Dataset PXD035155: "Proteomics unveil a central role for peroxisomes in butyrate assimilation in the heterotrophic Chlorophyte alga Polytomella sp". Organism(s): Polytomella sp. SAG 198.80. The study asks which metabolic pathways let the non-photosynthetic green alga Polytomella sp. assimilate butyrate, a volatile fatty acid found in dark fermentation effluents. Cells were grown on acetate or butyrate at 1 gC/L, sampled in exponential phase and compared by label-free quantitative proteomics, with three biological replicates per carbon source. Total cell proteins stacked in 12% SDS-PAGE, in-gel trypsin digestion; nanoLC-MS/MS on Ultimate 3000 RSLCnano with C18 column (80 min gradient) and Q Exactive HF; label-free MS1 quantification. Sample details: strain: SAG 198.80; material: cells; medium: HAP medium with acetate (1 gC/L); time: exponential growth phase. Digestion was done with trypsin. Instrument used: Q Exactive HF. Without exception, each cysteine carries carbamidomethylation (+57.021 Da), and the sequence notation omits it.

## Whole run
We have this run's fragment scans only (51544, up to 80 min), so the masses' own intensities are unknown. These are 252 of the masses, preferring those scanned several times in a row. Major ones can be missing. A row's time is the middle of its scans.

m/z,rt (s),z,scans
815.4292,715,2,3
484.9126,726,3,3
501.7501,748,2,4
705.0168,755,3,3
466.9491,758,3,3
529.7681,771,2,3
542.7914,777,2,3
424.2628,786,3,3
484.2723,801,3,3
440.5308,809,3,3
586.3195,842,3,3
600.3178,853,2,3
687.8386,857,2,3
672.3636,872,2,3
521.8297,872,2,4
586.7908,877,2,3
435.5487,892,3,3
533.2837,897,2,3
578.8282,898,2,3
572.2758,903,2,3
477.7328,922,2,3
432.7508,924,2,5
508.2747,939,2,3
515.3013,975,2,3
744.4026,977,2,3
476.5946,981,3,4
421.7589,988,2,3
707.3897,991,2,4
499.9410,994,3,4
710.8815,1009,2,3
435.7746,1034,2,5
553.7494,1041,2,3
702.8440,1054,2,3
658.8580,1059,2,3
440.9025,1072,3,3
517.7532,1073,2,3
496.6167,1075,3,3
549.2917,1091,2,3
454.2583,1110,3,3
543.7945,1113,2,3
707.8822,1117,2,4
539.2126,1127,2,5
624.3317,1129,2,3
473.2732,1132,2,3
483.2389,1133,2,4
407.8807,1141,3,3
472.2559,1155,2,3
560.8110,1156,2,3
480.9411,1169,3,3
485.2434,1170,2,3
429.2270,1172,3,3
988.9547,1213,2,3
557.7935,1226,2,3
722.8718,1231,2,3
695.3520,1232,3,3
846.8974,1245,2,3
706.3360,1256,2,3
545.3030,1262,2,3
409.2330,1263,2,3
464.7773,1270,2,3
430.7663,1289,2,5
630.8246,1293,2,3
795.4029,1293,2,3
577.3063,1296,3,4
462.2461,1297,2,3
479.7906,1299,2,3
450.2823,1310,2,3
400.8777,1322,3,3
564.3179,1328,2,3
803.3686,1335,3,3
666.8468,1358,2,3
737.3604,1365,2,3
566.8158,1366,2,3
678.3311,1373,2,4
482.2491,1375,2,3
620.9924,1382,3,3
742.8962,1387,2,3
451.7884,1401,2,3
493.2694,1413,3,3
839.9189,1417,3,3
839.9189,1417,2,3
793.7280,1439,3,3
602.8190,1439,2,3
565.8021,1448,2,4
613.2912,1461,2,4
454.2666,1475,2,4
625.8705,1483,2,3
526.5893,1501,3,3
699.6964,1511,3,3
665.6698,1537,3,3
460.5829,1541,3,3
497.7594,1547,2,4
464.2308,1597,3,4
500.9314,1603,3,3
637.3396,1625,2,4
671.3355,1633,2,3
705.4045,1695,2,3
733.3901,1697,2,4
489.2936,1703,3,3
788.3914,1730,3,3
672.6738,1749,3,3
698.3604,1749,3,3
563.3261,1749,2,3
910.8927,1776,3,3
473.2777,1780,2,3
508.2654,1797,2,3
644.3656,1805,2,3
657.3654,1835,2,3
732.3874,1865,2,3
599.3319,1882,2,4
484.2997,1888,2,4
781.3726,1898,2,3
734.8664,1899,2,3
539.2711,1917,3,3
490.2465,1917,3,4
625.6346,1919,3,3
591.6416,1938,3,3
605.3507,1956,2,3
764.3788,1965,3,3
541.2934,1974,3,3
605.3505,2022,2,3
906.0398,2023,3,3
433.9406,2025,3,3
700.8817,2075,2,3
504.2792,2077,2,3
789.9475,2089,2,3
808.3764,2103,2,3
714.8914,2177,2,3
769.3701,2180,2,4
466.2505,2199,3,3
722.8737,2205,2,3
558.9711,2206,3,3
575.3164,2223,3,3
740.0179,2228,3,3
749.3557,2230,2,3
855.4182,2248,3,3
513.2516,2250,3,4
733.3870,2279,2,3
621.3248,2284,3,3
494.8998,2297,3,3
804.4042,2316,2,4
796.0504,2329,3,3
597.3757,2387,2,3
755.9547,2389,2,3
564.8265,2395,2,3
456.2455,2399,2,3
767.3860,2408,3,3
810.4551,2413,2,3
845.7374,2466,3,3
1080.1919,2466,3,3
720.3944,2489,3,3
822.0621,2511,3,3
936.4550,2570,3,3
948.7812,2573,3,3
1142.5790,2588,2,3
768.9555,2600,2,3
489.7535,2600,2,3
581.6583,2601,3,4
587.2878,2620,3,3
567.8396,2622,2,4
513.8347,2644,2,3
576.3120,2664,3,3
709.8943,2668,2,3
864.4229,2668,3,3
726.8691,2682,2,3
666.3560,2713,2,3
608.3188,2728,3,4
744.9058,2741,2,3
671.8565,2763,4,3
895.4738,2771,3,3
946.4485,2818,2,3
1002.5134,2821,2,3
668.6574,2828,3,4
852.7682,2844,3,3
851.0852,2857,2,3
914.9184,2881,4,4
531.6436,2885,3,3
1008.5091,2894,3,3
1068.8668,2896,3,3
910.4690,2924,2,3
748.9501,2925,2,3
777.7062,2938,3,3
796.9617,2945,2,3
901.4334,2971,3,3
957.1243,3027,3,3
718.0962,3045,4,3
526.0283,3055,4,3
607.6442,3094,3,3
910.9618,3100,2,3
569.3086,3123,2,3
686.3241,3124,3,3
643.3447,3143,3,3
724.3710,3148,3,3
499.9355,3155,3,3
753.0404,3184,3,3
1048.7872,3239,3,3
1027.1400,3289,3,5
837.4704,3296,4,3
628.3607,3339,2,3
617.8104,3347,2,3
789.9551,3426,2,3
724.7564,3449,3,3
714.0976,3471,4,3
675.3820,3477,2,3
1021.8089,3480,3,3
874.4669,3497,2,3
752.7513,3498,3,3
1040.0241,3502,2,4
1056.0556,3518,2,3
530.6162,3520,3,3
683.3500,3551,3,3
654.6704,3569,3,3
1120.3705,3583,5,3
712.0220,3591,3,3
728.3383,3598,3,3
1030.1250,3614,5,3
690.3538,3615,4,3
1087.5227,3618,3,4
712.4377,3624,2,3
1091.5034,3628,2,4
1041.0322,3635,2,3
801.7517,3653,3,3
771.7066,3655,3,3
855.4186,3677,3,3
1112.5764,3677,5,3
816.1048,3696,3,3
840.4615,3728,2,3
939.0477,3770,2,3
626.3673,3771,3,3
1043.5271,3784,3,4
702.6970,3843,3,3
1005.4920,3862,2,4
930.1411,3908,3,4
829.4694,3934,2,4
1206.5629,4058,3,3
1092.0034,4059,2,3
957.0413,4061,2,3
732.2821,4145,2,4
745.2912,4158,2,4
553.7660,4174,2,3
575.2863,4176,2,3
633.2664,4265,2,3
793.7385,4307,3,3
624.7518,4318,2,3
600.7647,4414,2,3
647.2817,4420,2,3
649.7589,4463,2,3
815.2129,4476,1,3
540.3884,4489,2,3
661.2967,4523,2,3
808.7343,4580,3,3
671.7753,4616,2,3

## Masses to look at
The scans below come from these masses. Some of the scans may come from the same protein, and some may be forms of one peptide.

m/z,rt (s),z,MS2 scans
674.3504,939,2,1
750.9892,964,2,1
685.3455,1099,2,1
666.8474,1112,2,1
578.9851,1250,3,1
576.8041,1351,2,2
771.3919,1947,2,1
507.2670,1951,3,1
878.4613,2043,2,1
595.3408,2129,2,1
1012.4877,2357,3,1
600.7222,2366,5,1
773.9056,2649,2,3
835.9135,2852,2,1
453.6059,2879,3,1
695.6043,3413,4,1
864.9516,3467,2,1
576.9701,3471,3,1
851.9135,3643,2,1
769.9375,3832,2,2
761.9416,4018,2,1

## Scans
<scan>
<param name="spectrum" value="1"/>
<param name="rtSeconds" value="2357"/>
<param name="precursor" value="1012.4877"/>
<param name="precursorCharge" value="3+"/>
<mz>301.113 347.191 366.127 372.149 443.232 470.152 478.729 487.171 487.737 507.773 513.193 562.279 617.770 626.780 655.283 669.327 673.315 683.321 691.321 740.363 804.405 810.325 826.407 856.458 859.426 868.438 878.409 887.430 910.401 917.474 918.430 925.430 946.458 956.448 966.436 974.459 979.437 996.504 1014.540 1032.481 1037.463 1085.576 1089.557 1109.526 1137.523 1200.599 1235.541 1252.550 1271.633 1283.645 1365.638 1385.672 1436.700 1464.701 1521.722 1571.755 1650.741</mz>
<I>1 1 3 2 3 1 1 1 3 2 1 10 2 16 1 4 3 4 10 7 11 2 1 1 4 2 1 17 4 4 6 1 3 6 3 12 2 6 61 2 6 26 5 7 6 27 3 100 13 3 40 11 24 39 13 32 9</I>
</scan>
Assignment: SQARPEAFSYDLVGENADAPLLESQAEK, 99%
Assignments: y3 347.191; y5 562.279; y6 691.321; y7 804.405; y9 1014.540; y9++ 507.773; y10 1085.576; y11 1200.599; y12 1271.633; y13 1385.672; y15 1571.755; b4 443.232; b6 669.327; b7 740.363; b8 887.430; b9 974.459; b9++ 487.737; b10 1137.523; b11 1252.550; b11++ 626.780; b12 1365.638; b12++ 683.321; b13 1464.701; b14 1521.722; b17++ 918.430; y6-H2O 673.315; b9-H2O 956.448; b9-H2O++ 478.729; b11-H2O++ 617.770; a10 1109.526; a13 1436.700; internal GEN 301.113; internal SYD 366.127; internal GENA 372.149; internal FSYD 513.193

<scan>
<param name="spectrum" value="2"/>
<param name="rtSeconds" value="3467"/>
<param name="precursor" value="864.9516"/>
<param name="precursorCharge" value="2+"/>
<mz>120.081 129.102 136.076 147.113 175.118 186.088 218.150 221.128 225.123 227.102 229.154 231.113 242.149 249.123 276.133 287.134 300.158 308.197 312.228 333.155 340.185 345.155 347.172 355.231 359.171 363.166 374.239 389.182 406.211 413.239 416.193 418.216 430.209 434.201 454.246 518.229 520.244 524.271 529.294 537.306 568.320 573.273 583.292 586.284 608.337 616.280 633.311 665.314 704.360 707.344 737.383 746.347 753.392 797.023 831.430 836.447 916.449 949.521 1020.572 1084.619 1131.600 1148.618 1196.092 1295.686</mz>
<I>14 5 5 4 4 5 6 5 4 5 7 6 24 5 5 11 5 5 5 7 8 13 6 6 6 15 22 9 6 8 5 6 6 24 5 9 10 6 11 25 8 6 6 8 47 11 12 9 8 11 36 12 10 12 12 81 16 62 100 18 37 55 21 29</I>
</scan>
Assignment: FTNAFQAIVEAYGVAK, 99%
Assignments: y1 147.113; y2 218.150; y4 374.239; y5 537.306; y6 608.337; y7 737.383; y8 836.447; y9 949.521; y10 1020.572; y11 1148.618; y12 1295.686; b2 249.123; b3 363.166; b4 434.201; y1-H2O 129.102; y11-NH3 1131.600; b2-H2O 231.113; b3-H2O 345.155; b4-H2O 416.193; a2 221.128; internal NA 186.088; internal FQ 276.133; internal TNA 287.134; internal VEA 300.158; internal NAF 333.155; internal AFQ 347.172; internal AIVE 413.239; immonium F 120.081; immonium Y 136.076

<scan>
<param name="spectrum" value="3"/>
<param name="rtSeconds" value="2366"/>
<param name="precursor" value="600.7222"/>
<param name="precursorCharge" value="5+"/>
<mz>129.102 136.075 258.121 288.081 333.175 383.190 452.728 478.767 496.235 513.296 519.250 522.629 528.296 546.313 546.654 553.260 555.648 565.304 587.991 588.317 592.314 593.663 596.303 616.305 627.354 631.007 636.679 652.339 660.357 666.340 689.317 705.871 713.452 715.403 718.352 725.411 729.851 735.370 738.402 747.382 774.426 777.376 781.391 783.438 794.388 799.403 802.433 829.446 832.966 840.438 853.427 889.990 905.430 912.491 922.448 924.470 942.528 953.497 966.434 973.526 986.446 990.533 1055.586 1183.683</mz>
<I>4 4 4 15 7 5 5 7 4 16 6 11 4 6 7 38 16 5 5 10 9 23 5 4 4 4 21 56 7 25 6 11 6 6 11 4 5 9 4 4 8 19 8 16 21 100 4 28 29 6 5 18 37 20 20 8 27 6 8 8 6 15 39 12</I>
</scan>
Assignment: HVLLHLNEVKPEGVVNEAVQQIGYADK, 99%
Assignments: y3 333.175; y4 496.235; y5 553.260; y6 666.340; y7 794.388; y8 922.448; b6 713.452; b8++ 478.767; b9 1055.586; b9++ 528.296; b10 1183.683; b14++ 783.438; b14+++ 522.629; b15++ 832.966; b15+++ 555.648; b16++ 889.990; b16+++ 593.663; b17+++ 636.679; b18+++ 660.357; y1-H2O 129.102; y7-NH3 777.376; y8-NH3 905.430; y8-H2O++ 452.728; b14-H2O++ 774.426; internal PEGV 383.190; internal PEGVVN 596.303; immonium Y 136.075

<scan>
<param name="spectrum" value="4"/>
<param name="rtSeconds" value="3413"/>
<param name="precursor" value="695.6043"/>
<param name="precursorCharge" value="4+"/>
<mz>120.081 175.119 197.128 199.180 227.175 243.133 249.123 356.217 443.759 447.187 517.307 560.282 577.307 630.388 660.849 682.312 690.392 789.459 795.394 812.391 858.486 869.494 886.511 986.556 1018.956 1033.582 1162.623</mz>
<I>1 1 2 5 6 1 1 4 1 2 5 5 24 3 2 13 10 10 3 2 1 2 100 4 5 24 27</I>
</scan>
Assignment: RPSPEDLQSFEAEHGLQDILSAIAR, 90%
Assignments: y1 175.119; y5 517.307; y6 630.388; y9 986.556; b6 682.312; b7 795.394; b18++ 1018.956; immonium F 120.081
Probable second peptide in the scan: LLEFPVIPSFAR (2+), giving b2 227.175; b3 356.217; y5 577.307; y6 690.392; y7 789.459; y8 886.511; y9 1033.582; y10 1162.623

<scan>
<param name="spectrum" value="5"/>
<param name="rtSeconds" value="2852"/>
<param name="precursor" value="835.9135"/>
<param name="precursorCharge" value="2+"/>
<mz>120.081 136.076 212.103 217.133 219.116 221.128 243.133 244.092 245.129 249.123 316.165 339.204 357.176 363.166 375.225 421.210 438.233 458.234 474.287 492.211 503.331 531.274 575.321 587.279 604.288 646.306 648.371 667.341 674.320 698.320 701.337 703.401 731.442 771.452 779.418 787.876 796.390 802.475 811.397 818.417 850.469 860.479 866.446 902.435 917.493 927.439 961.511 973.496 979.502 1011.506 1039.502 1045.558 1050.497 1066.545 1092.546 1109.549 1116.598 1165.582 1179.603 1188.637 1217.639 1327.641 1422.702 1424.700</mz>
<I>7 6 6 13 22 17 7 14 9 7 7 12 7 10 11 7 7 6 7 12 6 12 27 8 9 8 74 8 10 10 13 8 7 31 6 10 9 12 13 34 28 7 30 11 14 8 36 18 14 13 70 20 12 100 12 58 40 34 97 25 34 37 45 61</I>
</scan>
Assignment: TFNELSEFQTVLDK, 99%
Assignments: y3 375.225; y4 474.287; y6 703.401; y7 850.469; y8 979.502; y9 1066.545; y10 1179.603; y12 1422.702; b2 249.123; b3 363.166; b4 492.211; y8-H2O 961.511; b5-H2O 587.279; b6-H2O 674.320; a2 221.128; internal NEL 357.176; immonium F 120.081

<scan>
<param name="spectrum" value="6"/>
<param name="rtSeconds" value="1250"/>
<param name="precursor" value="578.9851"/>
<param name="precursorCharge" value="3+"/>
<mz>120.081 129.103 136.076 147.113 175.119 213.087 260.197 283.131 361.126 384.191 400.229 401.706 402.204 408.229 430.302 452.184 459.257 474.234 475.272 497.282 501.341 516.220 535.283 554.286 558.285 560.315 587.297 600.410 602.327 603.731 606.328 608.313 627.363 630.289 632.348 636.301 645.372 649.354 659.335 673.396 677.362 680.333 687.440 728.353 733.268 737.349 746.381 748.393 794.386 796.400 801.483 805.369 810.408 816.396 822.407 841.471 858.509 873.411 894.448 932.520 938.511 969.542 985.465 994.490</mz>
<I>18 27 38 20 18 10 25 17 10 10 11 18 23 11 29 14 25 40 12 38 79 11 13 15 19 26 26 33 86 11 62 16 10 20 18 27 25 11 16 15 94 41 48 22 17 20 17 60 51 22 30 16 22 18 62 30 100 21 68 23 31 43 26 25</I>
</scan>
Assignment: FKTSAAAAEGNSVAGIIK, 99%
Assignments: y1 147.113; y2 260.197; y4 430.302; y5 501.341; y6 600.410; y7 687.440; y8 801.483; y9 858.509; b5 535.283; b6 606.328; b7 677.362; b8 748.393; y1-H2O 129.103; y9-NH3 841.471; y10-H2O 969.542; immonium F 120.081

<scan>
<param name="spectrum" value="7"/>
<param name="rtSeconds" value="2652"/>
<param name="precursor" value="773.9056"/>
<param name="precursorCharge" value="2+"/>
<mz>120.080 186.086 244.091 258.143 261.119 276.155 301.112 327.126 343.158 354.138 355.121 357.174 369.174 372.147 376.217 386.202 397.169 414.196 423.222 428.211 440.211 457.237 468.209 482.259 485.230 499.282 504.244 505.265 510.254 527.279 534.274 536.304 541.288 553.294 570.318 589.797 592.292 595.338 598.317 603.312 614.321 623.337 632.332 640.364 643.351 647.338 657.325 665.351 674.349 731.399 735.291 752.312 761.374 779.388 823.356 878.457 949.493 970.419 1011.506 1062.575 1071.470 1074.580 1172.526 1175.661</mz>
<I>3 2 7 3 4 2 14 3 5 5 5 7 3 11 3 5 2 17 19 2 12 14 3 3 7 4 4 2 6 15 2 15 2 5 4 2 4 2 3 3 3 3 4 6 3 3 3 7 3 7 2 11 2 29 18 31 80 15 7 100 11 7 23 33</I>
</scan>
Assignment: unidentified

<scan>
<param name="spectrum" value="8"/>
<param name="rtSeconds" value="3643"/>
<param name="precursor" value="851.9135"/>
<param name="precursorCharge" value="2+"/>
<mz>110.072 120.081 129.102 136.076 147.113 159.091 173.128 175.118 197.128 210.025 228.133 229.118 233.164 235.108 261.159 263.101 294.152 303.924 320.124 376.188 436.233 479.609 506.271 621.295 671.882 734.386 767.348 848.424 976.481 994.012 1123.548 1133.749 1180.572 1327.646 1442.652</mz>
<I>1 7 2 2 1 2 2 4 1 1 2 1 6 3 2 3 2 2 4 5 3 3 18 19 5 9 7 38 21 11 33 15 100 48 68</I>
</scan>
Assignment: IFDFGFQNIDLW[+31.9898]R, 90%
Assignments: y1 175.118; y3 506.271; y4 621.295; y5 734.386; y6 848.424; y7 976.481; y8 1123.548; y9 1180.572; y10 1327.646; y11 1442.652; b2 261.159; b3 376.188; a2 233.164; internal NI 228.133; internal ID 229.118; internal FD-CO 235.108; internal FD 263.101; internal DFG 320.124; immonium F 120.081; immonium W 159.091

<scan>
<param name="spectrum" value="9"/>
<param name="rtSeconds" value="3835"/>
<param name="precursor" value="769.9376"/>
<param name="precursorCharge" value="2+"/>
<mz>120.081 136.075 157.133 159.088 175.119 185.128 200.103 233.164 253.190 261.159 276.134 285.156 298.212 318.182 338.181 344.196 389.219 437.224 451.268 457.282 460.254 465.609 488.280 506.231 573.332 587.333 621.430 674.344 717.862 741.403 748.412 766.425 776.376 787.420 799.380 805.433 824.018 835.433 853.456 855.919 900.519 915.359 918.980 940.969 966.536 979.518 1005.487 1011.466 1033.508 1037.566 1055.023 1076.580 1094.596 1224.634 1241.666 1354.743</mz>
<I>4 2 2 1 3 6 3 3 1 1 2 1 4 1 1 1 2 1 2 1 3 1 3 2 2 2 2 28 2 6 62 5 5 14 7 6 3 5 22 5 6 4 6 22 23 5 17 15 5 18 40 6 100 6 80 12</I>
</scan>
Assignment: IALFGALSW[+15.9949]ILYR, 75%; anything else, 25%
Assignments: y1 175.119; y2 338.181; y3 451.268; y5 766.425; y6 853.456; y7 966.536; y8 1037.566; y9 1094.596; y10 1241.666; y11 1354.743; b2 185.128; b3 298.212; b6 573.332; y6-H2O 835.433; y9-H2O 1076.580; y10-NH3 1224.634; a2 157.133; internal LF-CO 233.164; internal LF 261.159; internal FGA 276.134; internal LFG 318.182; internal ALFG 389.219; immonium F 120.081; immonium Y 136.075

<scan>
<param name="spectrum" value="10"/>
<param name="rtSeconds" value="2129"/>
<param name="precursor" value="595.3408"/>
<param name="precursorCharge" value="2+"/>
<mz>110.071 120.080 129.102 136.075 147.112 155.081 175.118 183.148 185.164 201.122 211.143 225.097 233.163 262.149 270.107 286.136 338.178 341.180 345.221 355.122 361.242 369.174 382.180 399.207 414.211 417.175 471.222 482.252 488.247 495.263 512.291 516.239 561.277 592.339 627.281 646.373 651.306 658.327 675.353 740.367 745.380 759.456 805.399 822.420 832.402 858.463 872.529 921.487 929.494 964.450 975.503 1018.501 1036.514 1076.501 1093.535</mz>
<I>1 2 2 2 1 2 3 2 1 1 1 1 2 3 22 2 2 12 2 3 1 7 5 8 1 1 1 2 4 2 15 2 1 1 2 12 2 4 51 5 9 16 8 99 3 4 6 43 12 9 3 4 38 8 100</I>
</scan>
Assignment: YGPLLGVETLK, 90%
Assignments: y1 147.112; y3 361.242; y6 646.373; y7 759.456; y1-H2O 129.102; immonium Y 136.075

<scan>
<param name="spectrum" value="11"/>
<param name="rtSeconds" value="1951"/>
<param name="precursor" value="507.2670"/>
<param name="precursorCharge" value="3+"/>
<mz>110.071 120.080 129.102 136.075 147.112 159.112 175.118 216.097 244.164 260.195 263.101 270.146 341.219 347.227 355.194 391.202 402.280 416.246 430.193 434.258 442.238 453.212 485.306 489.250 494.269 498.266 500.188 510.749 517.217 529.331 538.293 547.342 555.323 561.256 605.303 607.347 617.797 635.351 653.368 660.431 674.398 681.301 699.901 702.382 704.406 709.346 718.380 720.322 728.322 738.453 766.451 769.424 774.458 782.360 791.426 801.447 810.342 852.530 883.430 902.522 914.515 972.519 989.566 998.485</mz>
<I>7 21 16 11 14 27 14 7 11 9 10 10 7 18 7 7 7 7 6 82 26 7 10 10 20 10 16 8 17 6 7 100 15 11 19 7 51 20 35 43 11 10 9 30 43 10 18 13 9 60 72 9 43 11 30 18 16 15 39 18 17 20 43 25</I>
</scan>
Assignment: SVNETSGANLLSSLK, 99%
Assignments: y1 147.112; y2 260.195; y3 347.227; y4 434.258; y5 547.342; y6 660.431; y7 774.458; y9 902.522; y10 989.566; b4 430.193; y1-H2O 129.102; y4-H2O 416.246; y5-H2O 529.331; y10-NH3 972.519; b8-H2O 728.322; a2 159.112; internal SGA 216.097; internal NLL 341.219

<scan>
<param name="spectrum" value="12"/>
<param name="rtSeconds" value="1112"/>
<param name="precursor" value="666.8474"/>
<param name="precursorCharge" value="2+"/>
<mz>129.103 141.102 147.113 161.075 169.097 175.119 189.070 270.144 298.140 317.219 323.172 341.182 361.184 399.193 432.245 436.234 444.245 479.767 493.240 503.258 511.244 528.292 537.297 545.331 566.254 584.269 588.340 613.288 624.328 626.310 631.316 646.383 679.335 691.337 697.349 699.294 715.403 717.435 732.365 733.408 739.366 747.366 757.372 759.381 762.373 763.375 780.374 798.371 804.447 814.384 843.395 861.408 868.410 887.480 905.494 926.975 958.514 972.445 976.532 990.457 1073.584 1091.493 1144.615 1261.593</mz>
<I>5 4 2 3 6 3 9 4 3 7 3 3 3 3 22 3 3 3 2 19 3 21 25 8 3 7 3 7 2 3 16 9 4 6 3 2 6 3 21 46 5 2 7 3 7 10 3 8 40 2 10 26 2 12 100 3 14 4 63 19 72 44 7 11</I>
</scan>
Assignment: GMAPATASTLN[+0.9840]GLK, 99%
Assignments: y1 147.113; y3 317.219; y4 432.245; y5 545.331; y6 646.383; y7 733.408; y8 804.447; y9 905.494; y10 976.532; y11 1073.584; y11++ 537.297; y12 1144.615; b2 189.070; y1-H2O 129.103; y7-H2O 715.403; y9-H2O 887.480; y9-H2O++ 444.245; y10-H2O 958.514; y10-H2O++ 479.767; y11-H2O++ 528.292; a2 161.075; internal AP-CO 141.102; internal AP 169.097; internal PAT 270.144; internal APAT 341.182

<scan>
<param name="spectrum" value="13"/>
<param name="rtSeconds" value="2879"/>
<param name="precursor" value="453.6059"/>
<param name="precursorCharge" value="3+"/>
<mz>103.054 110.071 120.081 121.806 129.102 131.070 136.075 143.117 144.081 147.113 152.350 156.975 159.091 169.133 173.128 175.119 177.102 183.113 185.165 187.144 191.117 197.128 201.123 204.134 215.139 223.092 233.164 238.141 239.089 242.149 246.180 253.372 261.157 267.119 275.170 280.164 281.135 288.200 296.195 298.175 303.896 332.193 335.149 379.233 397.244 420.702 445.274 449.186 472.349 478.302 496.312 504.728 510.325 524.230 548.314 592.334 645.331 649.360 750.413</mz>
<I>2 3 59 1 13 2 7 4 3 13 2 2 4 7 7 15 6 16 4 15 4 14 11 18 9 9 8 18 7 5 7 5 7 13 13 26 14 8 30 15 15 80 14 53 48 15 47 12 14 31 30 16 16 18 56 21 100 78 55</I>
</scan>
Assignment: VPVTVITGFLGAGK, 99%
Assignments: y1 147.113; y2 204.134; y3 275.170; y4 332.193; y5 445.274; y7 649.360; y8 750.413; b2 197.128; b3 296.195; b4 397.244; b5 496.312; y1-H2O 129.102; b4-H2O 379.233; b5-H2O 478.302; a2 169.133; internal VT-CO 173.128; internal VT-H2O 183.113; internal IT-CO 187.144; internal VT 201.123; internal IT 215.139; internal FL-CO 233.164; internal LGA 242.149; internal FL 261.157; internal PVT-H2O 280.164; internal PVT 298.175; internal PVTVI 510.325; immonium F 120.081

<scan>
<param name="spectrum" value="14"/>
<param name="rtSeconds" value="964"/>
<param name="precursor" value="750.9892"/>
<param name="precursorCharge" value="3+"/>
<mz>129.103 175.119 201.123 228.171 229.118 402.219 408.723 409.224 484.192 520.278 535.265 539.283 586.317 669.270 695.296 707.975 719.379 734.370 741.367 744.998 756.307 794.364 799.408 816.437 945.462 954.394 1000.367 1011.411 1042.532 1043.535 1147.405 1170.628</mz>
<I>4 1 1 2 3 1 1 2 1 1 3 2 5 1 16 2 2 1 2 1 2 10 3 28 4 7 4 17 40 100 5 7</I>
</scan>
Assignment: SKEEIFEM[+15.9949]NNGCVCCTVR as its M+2 isotope, 70%; SKEEIFEM[+15.9949]NN[+0.9840]GCVCCTVR as its M+1 isotope, 15%; anything else, 15%
Assignments (top candidate): y1 175.119; y4 535.265; y5 695.296; y6 794.364; y7 954.394; y8 1011.411; b6 734.370

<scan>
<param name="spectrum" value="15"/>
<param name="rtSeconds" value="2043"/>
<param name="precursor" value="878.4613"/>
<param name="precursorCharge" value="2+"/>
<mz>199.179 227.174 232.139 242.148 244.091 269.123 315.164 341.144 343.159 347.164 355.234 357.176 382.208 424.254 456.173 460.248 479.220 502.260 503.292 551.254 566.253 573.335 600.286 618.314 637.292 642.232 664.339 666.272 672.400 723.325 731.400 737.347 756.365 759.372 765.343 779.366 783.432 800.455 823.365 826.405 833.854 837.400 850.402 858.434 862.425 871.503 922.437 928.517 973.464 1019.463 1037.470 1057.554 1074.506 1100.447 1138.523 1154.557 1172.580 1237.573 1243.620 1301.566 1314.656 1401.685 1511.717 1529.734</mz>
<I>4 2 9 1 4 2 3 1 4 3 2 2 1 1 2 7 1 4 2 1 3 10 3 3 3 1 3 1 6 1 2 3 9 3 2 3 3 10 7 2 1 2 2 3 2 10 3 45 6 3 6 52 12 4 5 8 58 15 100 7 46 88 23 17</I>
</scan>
Assignment: LIQSAADEGAQVILDGR, 99%
Assignments: y2 232.139; y3 347.164; y4 460.248; y5 573.335; y6 672.400; y7 800.455; y8 871.503; y9 928.517; y10 1057.554; y11 1172.580; y12 1243.620; y13 1314.656; y14 1401.685; y15 1529.734; b2 227.174; b3 355.234; y7-NH3 783.432; y11-H2O 1154.557; y15-H2O 1511.717; y15-H2O++ 756.365; b4-H2O 424.254; a2 199.179; internal IQ 242.148

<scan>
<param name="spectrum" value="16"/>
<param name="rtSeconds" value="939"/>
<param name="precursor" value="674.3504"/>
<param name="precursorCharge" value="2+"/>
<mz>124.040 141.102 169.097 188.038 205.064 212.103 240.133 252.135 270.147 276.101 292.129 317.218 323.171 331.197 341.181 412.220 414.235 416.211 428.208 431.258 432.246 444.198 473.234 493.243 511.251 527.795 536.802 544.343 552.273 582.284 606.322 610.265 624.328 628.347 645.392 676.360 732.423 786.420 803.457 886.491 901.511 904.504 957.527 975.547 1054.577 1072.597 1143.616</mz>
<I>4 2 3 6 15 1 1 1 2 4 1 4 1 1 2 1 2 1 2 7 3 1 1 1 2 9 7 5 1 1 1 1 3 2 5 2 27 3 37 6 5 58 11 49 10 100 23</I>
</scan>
Assignment: GM[+15.9949]APATASTLNGLK, 99%
Assignments: y3 317.218; y4 431.258; y5 544.343; y6 645.392; y7 732.423; y8 803.457; y9 904.504; y10 975.547; y11 1072.597; y11++ 536.802; y12 1143.616; b2 205.064; b3 276.101; y4-NH3 414.235; y9-H2O 886.491; y10-H2O 957.527; y11-H2O 1054.577; y11-H2O++ 527.795; b3-CH4SO 212.103; b7-CH4SO 552.273; internal AP-CO 141.102; internal AP 169.097; internal APA 240.133; internal PAT-H2O 252.135; internal PAT 270.147; internal APAT 341.181; internal STLN 416.211

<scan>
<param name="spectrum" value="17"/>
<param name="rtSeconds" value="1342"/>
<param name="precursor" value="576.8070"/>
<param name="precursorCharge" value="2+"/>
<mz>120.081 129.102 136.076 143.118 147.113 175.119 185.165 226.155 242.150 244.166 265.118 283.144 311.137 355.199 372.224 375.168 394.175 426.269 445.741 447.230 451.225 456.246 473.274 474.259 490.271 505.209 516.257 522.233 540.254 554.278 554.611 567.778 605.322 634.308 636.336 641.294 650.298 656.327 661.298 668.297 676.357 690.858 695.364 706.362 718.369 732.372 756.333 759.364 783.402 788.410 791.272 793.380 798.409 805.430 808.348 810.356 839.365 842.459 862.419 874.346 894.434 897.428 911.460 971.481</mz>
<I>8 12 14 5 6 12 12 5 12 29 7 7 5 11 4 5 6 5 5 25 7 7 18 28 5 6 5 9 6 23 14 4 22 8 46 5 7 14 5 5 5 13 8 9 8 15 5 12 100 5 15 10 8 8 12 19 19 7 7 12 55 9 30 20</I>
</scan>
Assignment: AGLQFYTQPK, 99%
Assignments: y1 147.113; y2 244.166; y3 372.224; y4 473.274; y5 636.336; y6 783.402; y7 911.460; b3 242.150; y1-H2O 129.102; y2-H2O 226.155; y3-NH3 355.199; y4-NH3 456.246; y7-NH3 894.434; y7-H2O++ 447.230; internal YT 265.118; internal FY-CO 283.144; internal FY 311.137; immonium F 120.081; immonium Y 136.076

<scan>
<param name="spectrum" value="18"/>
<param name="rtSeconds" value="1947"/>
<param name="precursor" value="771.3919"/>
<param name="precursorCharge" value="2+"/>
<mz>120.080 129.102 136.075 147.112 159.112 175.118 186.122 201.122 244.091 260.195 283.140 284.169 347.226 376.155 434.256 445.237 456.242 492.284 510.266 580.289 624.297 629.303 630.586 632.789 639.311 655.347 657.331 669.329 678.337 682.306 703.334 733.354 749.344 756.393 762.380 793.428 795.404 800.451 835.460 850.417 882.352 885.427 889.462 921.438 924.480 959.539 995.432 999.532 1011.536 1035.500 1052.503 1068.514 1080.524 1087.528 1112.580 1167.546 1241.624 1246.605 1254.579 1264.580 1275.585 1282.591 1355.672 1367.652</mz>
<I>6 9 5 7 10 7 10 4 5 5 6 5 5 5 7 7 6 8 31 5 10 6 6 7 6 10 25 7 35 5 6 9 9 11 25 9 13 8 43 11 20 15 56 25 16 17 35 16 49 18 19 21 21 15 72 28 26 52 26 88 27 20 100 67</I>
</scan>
Assignment: not identified

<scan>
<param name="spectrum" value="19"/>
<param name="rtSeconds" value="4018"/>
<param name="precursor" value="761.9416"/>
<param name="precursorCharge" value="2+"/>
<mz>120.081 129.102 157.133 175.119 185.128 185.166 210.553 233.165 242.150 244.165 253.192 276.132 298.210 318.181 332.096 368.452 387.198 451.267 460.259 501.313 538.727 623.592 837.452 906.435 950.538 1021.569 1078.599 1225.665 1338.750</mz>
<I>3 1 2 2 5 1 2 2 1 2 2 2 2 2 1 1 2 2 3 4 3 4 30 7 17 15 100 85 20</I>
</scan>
Assignment: IALFGALSWILYR, 99%
Assignments: y1 175.119; y3 451.267; y6 837.452; y7 950.538; y8 1021.569; y9 1078.599; y10 1225.665; y11 1338.750; b2 185.128; b3 298.210; a2 157.133; internal GAL 242.150; internal FGA 276.132; internal LFG 318.181; internal LSW 387.198; immonium F 120.081

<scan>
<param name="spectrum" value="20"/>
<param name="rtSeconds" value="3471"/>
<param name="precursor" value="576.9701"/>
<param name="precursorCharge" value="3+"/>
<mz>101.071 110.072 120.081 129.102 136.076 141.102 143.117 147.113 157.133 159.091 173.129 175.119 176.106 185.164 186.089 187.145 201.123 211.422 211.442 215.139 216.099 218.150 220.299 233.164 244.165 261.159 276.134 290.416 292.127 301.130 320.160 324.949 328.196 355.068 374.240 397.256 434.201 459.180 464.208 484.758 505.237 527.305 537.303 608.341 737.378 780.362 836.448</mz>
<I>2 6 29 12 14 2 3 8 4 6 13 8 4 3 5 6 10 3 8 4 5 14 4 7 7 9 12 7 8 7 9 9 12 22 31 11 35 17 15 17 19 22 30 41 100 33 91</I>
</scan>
The same neutral mass as scan 2, in a different charge state and at about the same time. Shared peaks include that scan's b4, y1, y2, y4, y5, y6, y7 and y8.
Assignment: FTNAFQAIVEAYGVAK, 99%
Assignments: y1 147.113; y2 218.150; y4 374.240; y5 537.303; y6 608.341; y7 737.378; y8 836.448; b4 434.201; b7 780.362; y1-H2O 129.102; y2-NH3 201.123; internal NA 186.089; internal TN 216.099; internal FQ 276.134; internal AYG 292.127; internal YGV 320.160; immonium Q 101.071; immonium F 120.081; immonium Y 136.076

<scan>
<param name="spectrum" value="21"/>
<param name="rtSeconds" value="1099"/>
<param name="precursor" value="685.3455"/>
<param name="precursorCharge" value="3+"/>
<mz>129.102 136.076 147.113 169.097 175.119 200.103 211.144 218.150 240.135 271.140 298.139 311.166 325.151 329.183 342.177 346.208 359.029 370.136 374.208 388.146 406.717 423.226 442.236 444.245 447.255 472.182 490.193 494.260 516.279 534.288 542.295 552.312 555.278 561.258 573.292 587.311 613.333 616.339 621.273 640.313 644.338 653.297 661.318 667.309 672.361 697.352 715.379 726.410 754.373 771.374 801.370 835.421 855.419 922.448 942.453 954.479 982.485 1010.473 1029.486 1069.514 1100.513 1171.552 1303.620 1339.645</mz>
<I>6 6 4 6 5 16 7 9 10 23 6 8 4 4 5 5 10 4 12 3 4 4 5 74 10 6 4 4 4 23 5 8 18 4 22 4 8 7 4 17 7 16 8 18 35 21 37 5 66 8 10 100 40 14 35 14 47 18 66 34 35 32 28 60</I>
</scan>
Assignment: AQAAPIYPAAASSTGYSTQAK, 99%
Assignments: y1 147.113; y2 218.150; y3 346.208; y4 447.255; y5 534.288; y6 697.352; y7 754.373; y8 855.419; y9 942.453; y10 1029.486; y11 1100.513; y12 1171.552; y14 1339.645; b2 200.103; b3 271.140; b4 342.177; b6 552.312; b7 715.379; y1-H2O 129.102; y3-NH3 329.183; y5-H2O 516.279; y14-H2O++ 661.318; b4-NH3 325.151; internal AP 169.097; internal PI 211.144; internal AAP 240.135; internal PIY 374.208; internal PIYPA 542.295; internal PIYPAA 613.333; immonium Y 136.076

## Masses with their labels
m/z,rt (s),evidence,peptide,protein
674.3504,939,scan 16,GM[+15.9949]APATASTLNGLK,Mitochondrial ATP synthase subunit ASA6 (E6PBK8)
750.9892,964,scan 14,SKEEIFEM[+15.9949]NNGCVCCTVR as its M+2 isotope (uncertain),CobW/HypB/UreG nucleotide-binding domain-containing protein (A0A7S0ULM0)
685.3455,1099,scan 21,AQAAPIYPAAASSTGYSTQAK,Mitochondrial ATP synthase subunit ASA6 (E6PBK8)
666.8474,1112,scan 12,GMAPATASTLN[+0.9840]GLK,Mitochondrial ATP synthase subunit ASA6 (E6PBK8)
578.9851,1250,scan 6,FKTSAAAAEGNSVAGIIK,Mitochondrial ATP synthase subunit ASA6 (E6PBK8)
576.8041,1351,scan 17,AGLQFYTQPK,methylmalonate-semialdehyde dehydrogenase (CoA acylating) (A0A7S0UIT6)
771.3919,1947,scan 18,unlabelled,-
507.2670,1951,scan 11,SVNETSGANLLSSLK,Mitochondrial ATP synthase subunit ASA6 (E6PBK8)
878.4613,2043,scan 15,LIQSAADEGAQVILDGR,methylmalonate-semialdehyde dehydrogenase (CoA acylating) (A0A7S0UIT6)
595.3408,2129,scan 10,YGPLLGVETLK,Peroxisomal membrane protein PEX16 (A0A7S0YA19)
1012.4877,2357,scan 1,SQARPEAFSYDLVGENADAPLLESQAEK,V-type proton ATPase subunit a (A0A7S0VDC6)
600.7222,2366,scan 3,HVLLHLNEVKPEGVVNEAVQQIGYADK,CobW/HypB/UreG nucleotide-binding domain-containing protein (A0A7S0ULM0)
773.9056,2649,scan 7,unlabelled,-
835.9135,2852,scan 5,TFNELSEFQTVLDK,V-type proton ATPase subunit a (A0A7S0VDC6)
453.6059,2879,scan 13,VPVTVITGFLGAGK,CobW/HypB/UreG nucleotide-binding domain-containing protein (A0A7S0ULM0)
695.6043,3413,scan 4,RPSPEDLQSFEAEHGLQDILSAIAR,Peroxisomal membrane protein PEX16 (A0A7S0YA19)
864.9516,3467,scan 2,FTNAFQAIVEAYGVAK,V-type proton ATPase subunit a (A0A7S0VDC6)
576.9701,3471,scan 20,FTNAFQAIVEAYGVAK,V-type proton ATPase subunit a (A0A7S0VDC6)
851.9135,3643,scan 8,IFDFGFQNIDLW[+31.9898]R,V-type proton ATPase subunit a (A0A7S0VDC6)
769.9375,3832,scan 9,IALFGALSW[+15.9949]ILYR (uncertain),"Mitochondrial ATP synthase subunit ASA6 (E6PBK8), if the peptide is right"
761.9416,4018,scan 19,IALFGALSWILYR,Mitochondrial ATP synthase subunit ASA6 (E6PBK8)

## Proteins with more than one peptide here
- Scans 1, 2, 5, 8 and 20: 4 peptides of V-type proton ATPase subunit a (PPAR00522_LOCUS18692, A0A7S0VDC6, Polytomella parva). These scans cover residues 10-22, 134-147, 157-184 and 389-404 of its 868 residues.
- Scans 3, 13 and 14: 3 peptides of CobW/HypB/UreG nucleotide-binding domain-containing protein (PPAR00522_LOCUS112, A0A7S0ULM0, Polytomella parva). These scans cover residues 13-26, 62-79 and 139-165 of its 286 residues.
- Scans 4 and 10: 2 peptides of Peroxisomal membrane protein PEX16 (PPAR00522_LOCUS1541, A0A7S0YA19, Polytomella parva). These scans cover residues 99-109 and 128-152 of its 473 residues.
- Scans 6, 11, 12, 16, 19 and 21: 5 peptides of Mitochondrial ATP synthase subunit ASA6 (PPAR00522_LOCUS7081, E6PBK8, Polytomella parva). These scans cover residues 20-52, 56-89 and 131-144 of its 151 residues. Scan 9 may belong here too.
- Scans 15 and 17: 2 peptides of methylmalonate-semialdehyde dehydrogenase (CoA acylating) (PPAR00522_LOCUS416, A0A7S0UIT6, Polytomella parva). These scans cover residues 380-396 and 514-523 of its 574 residues.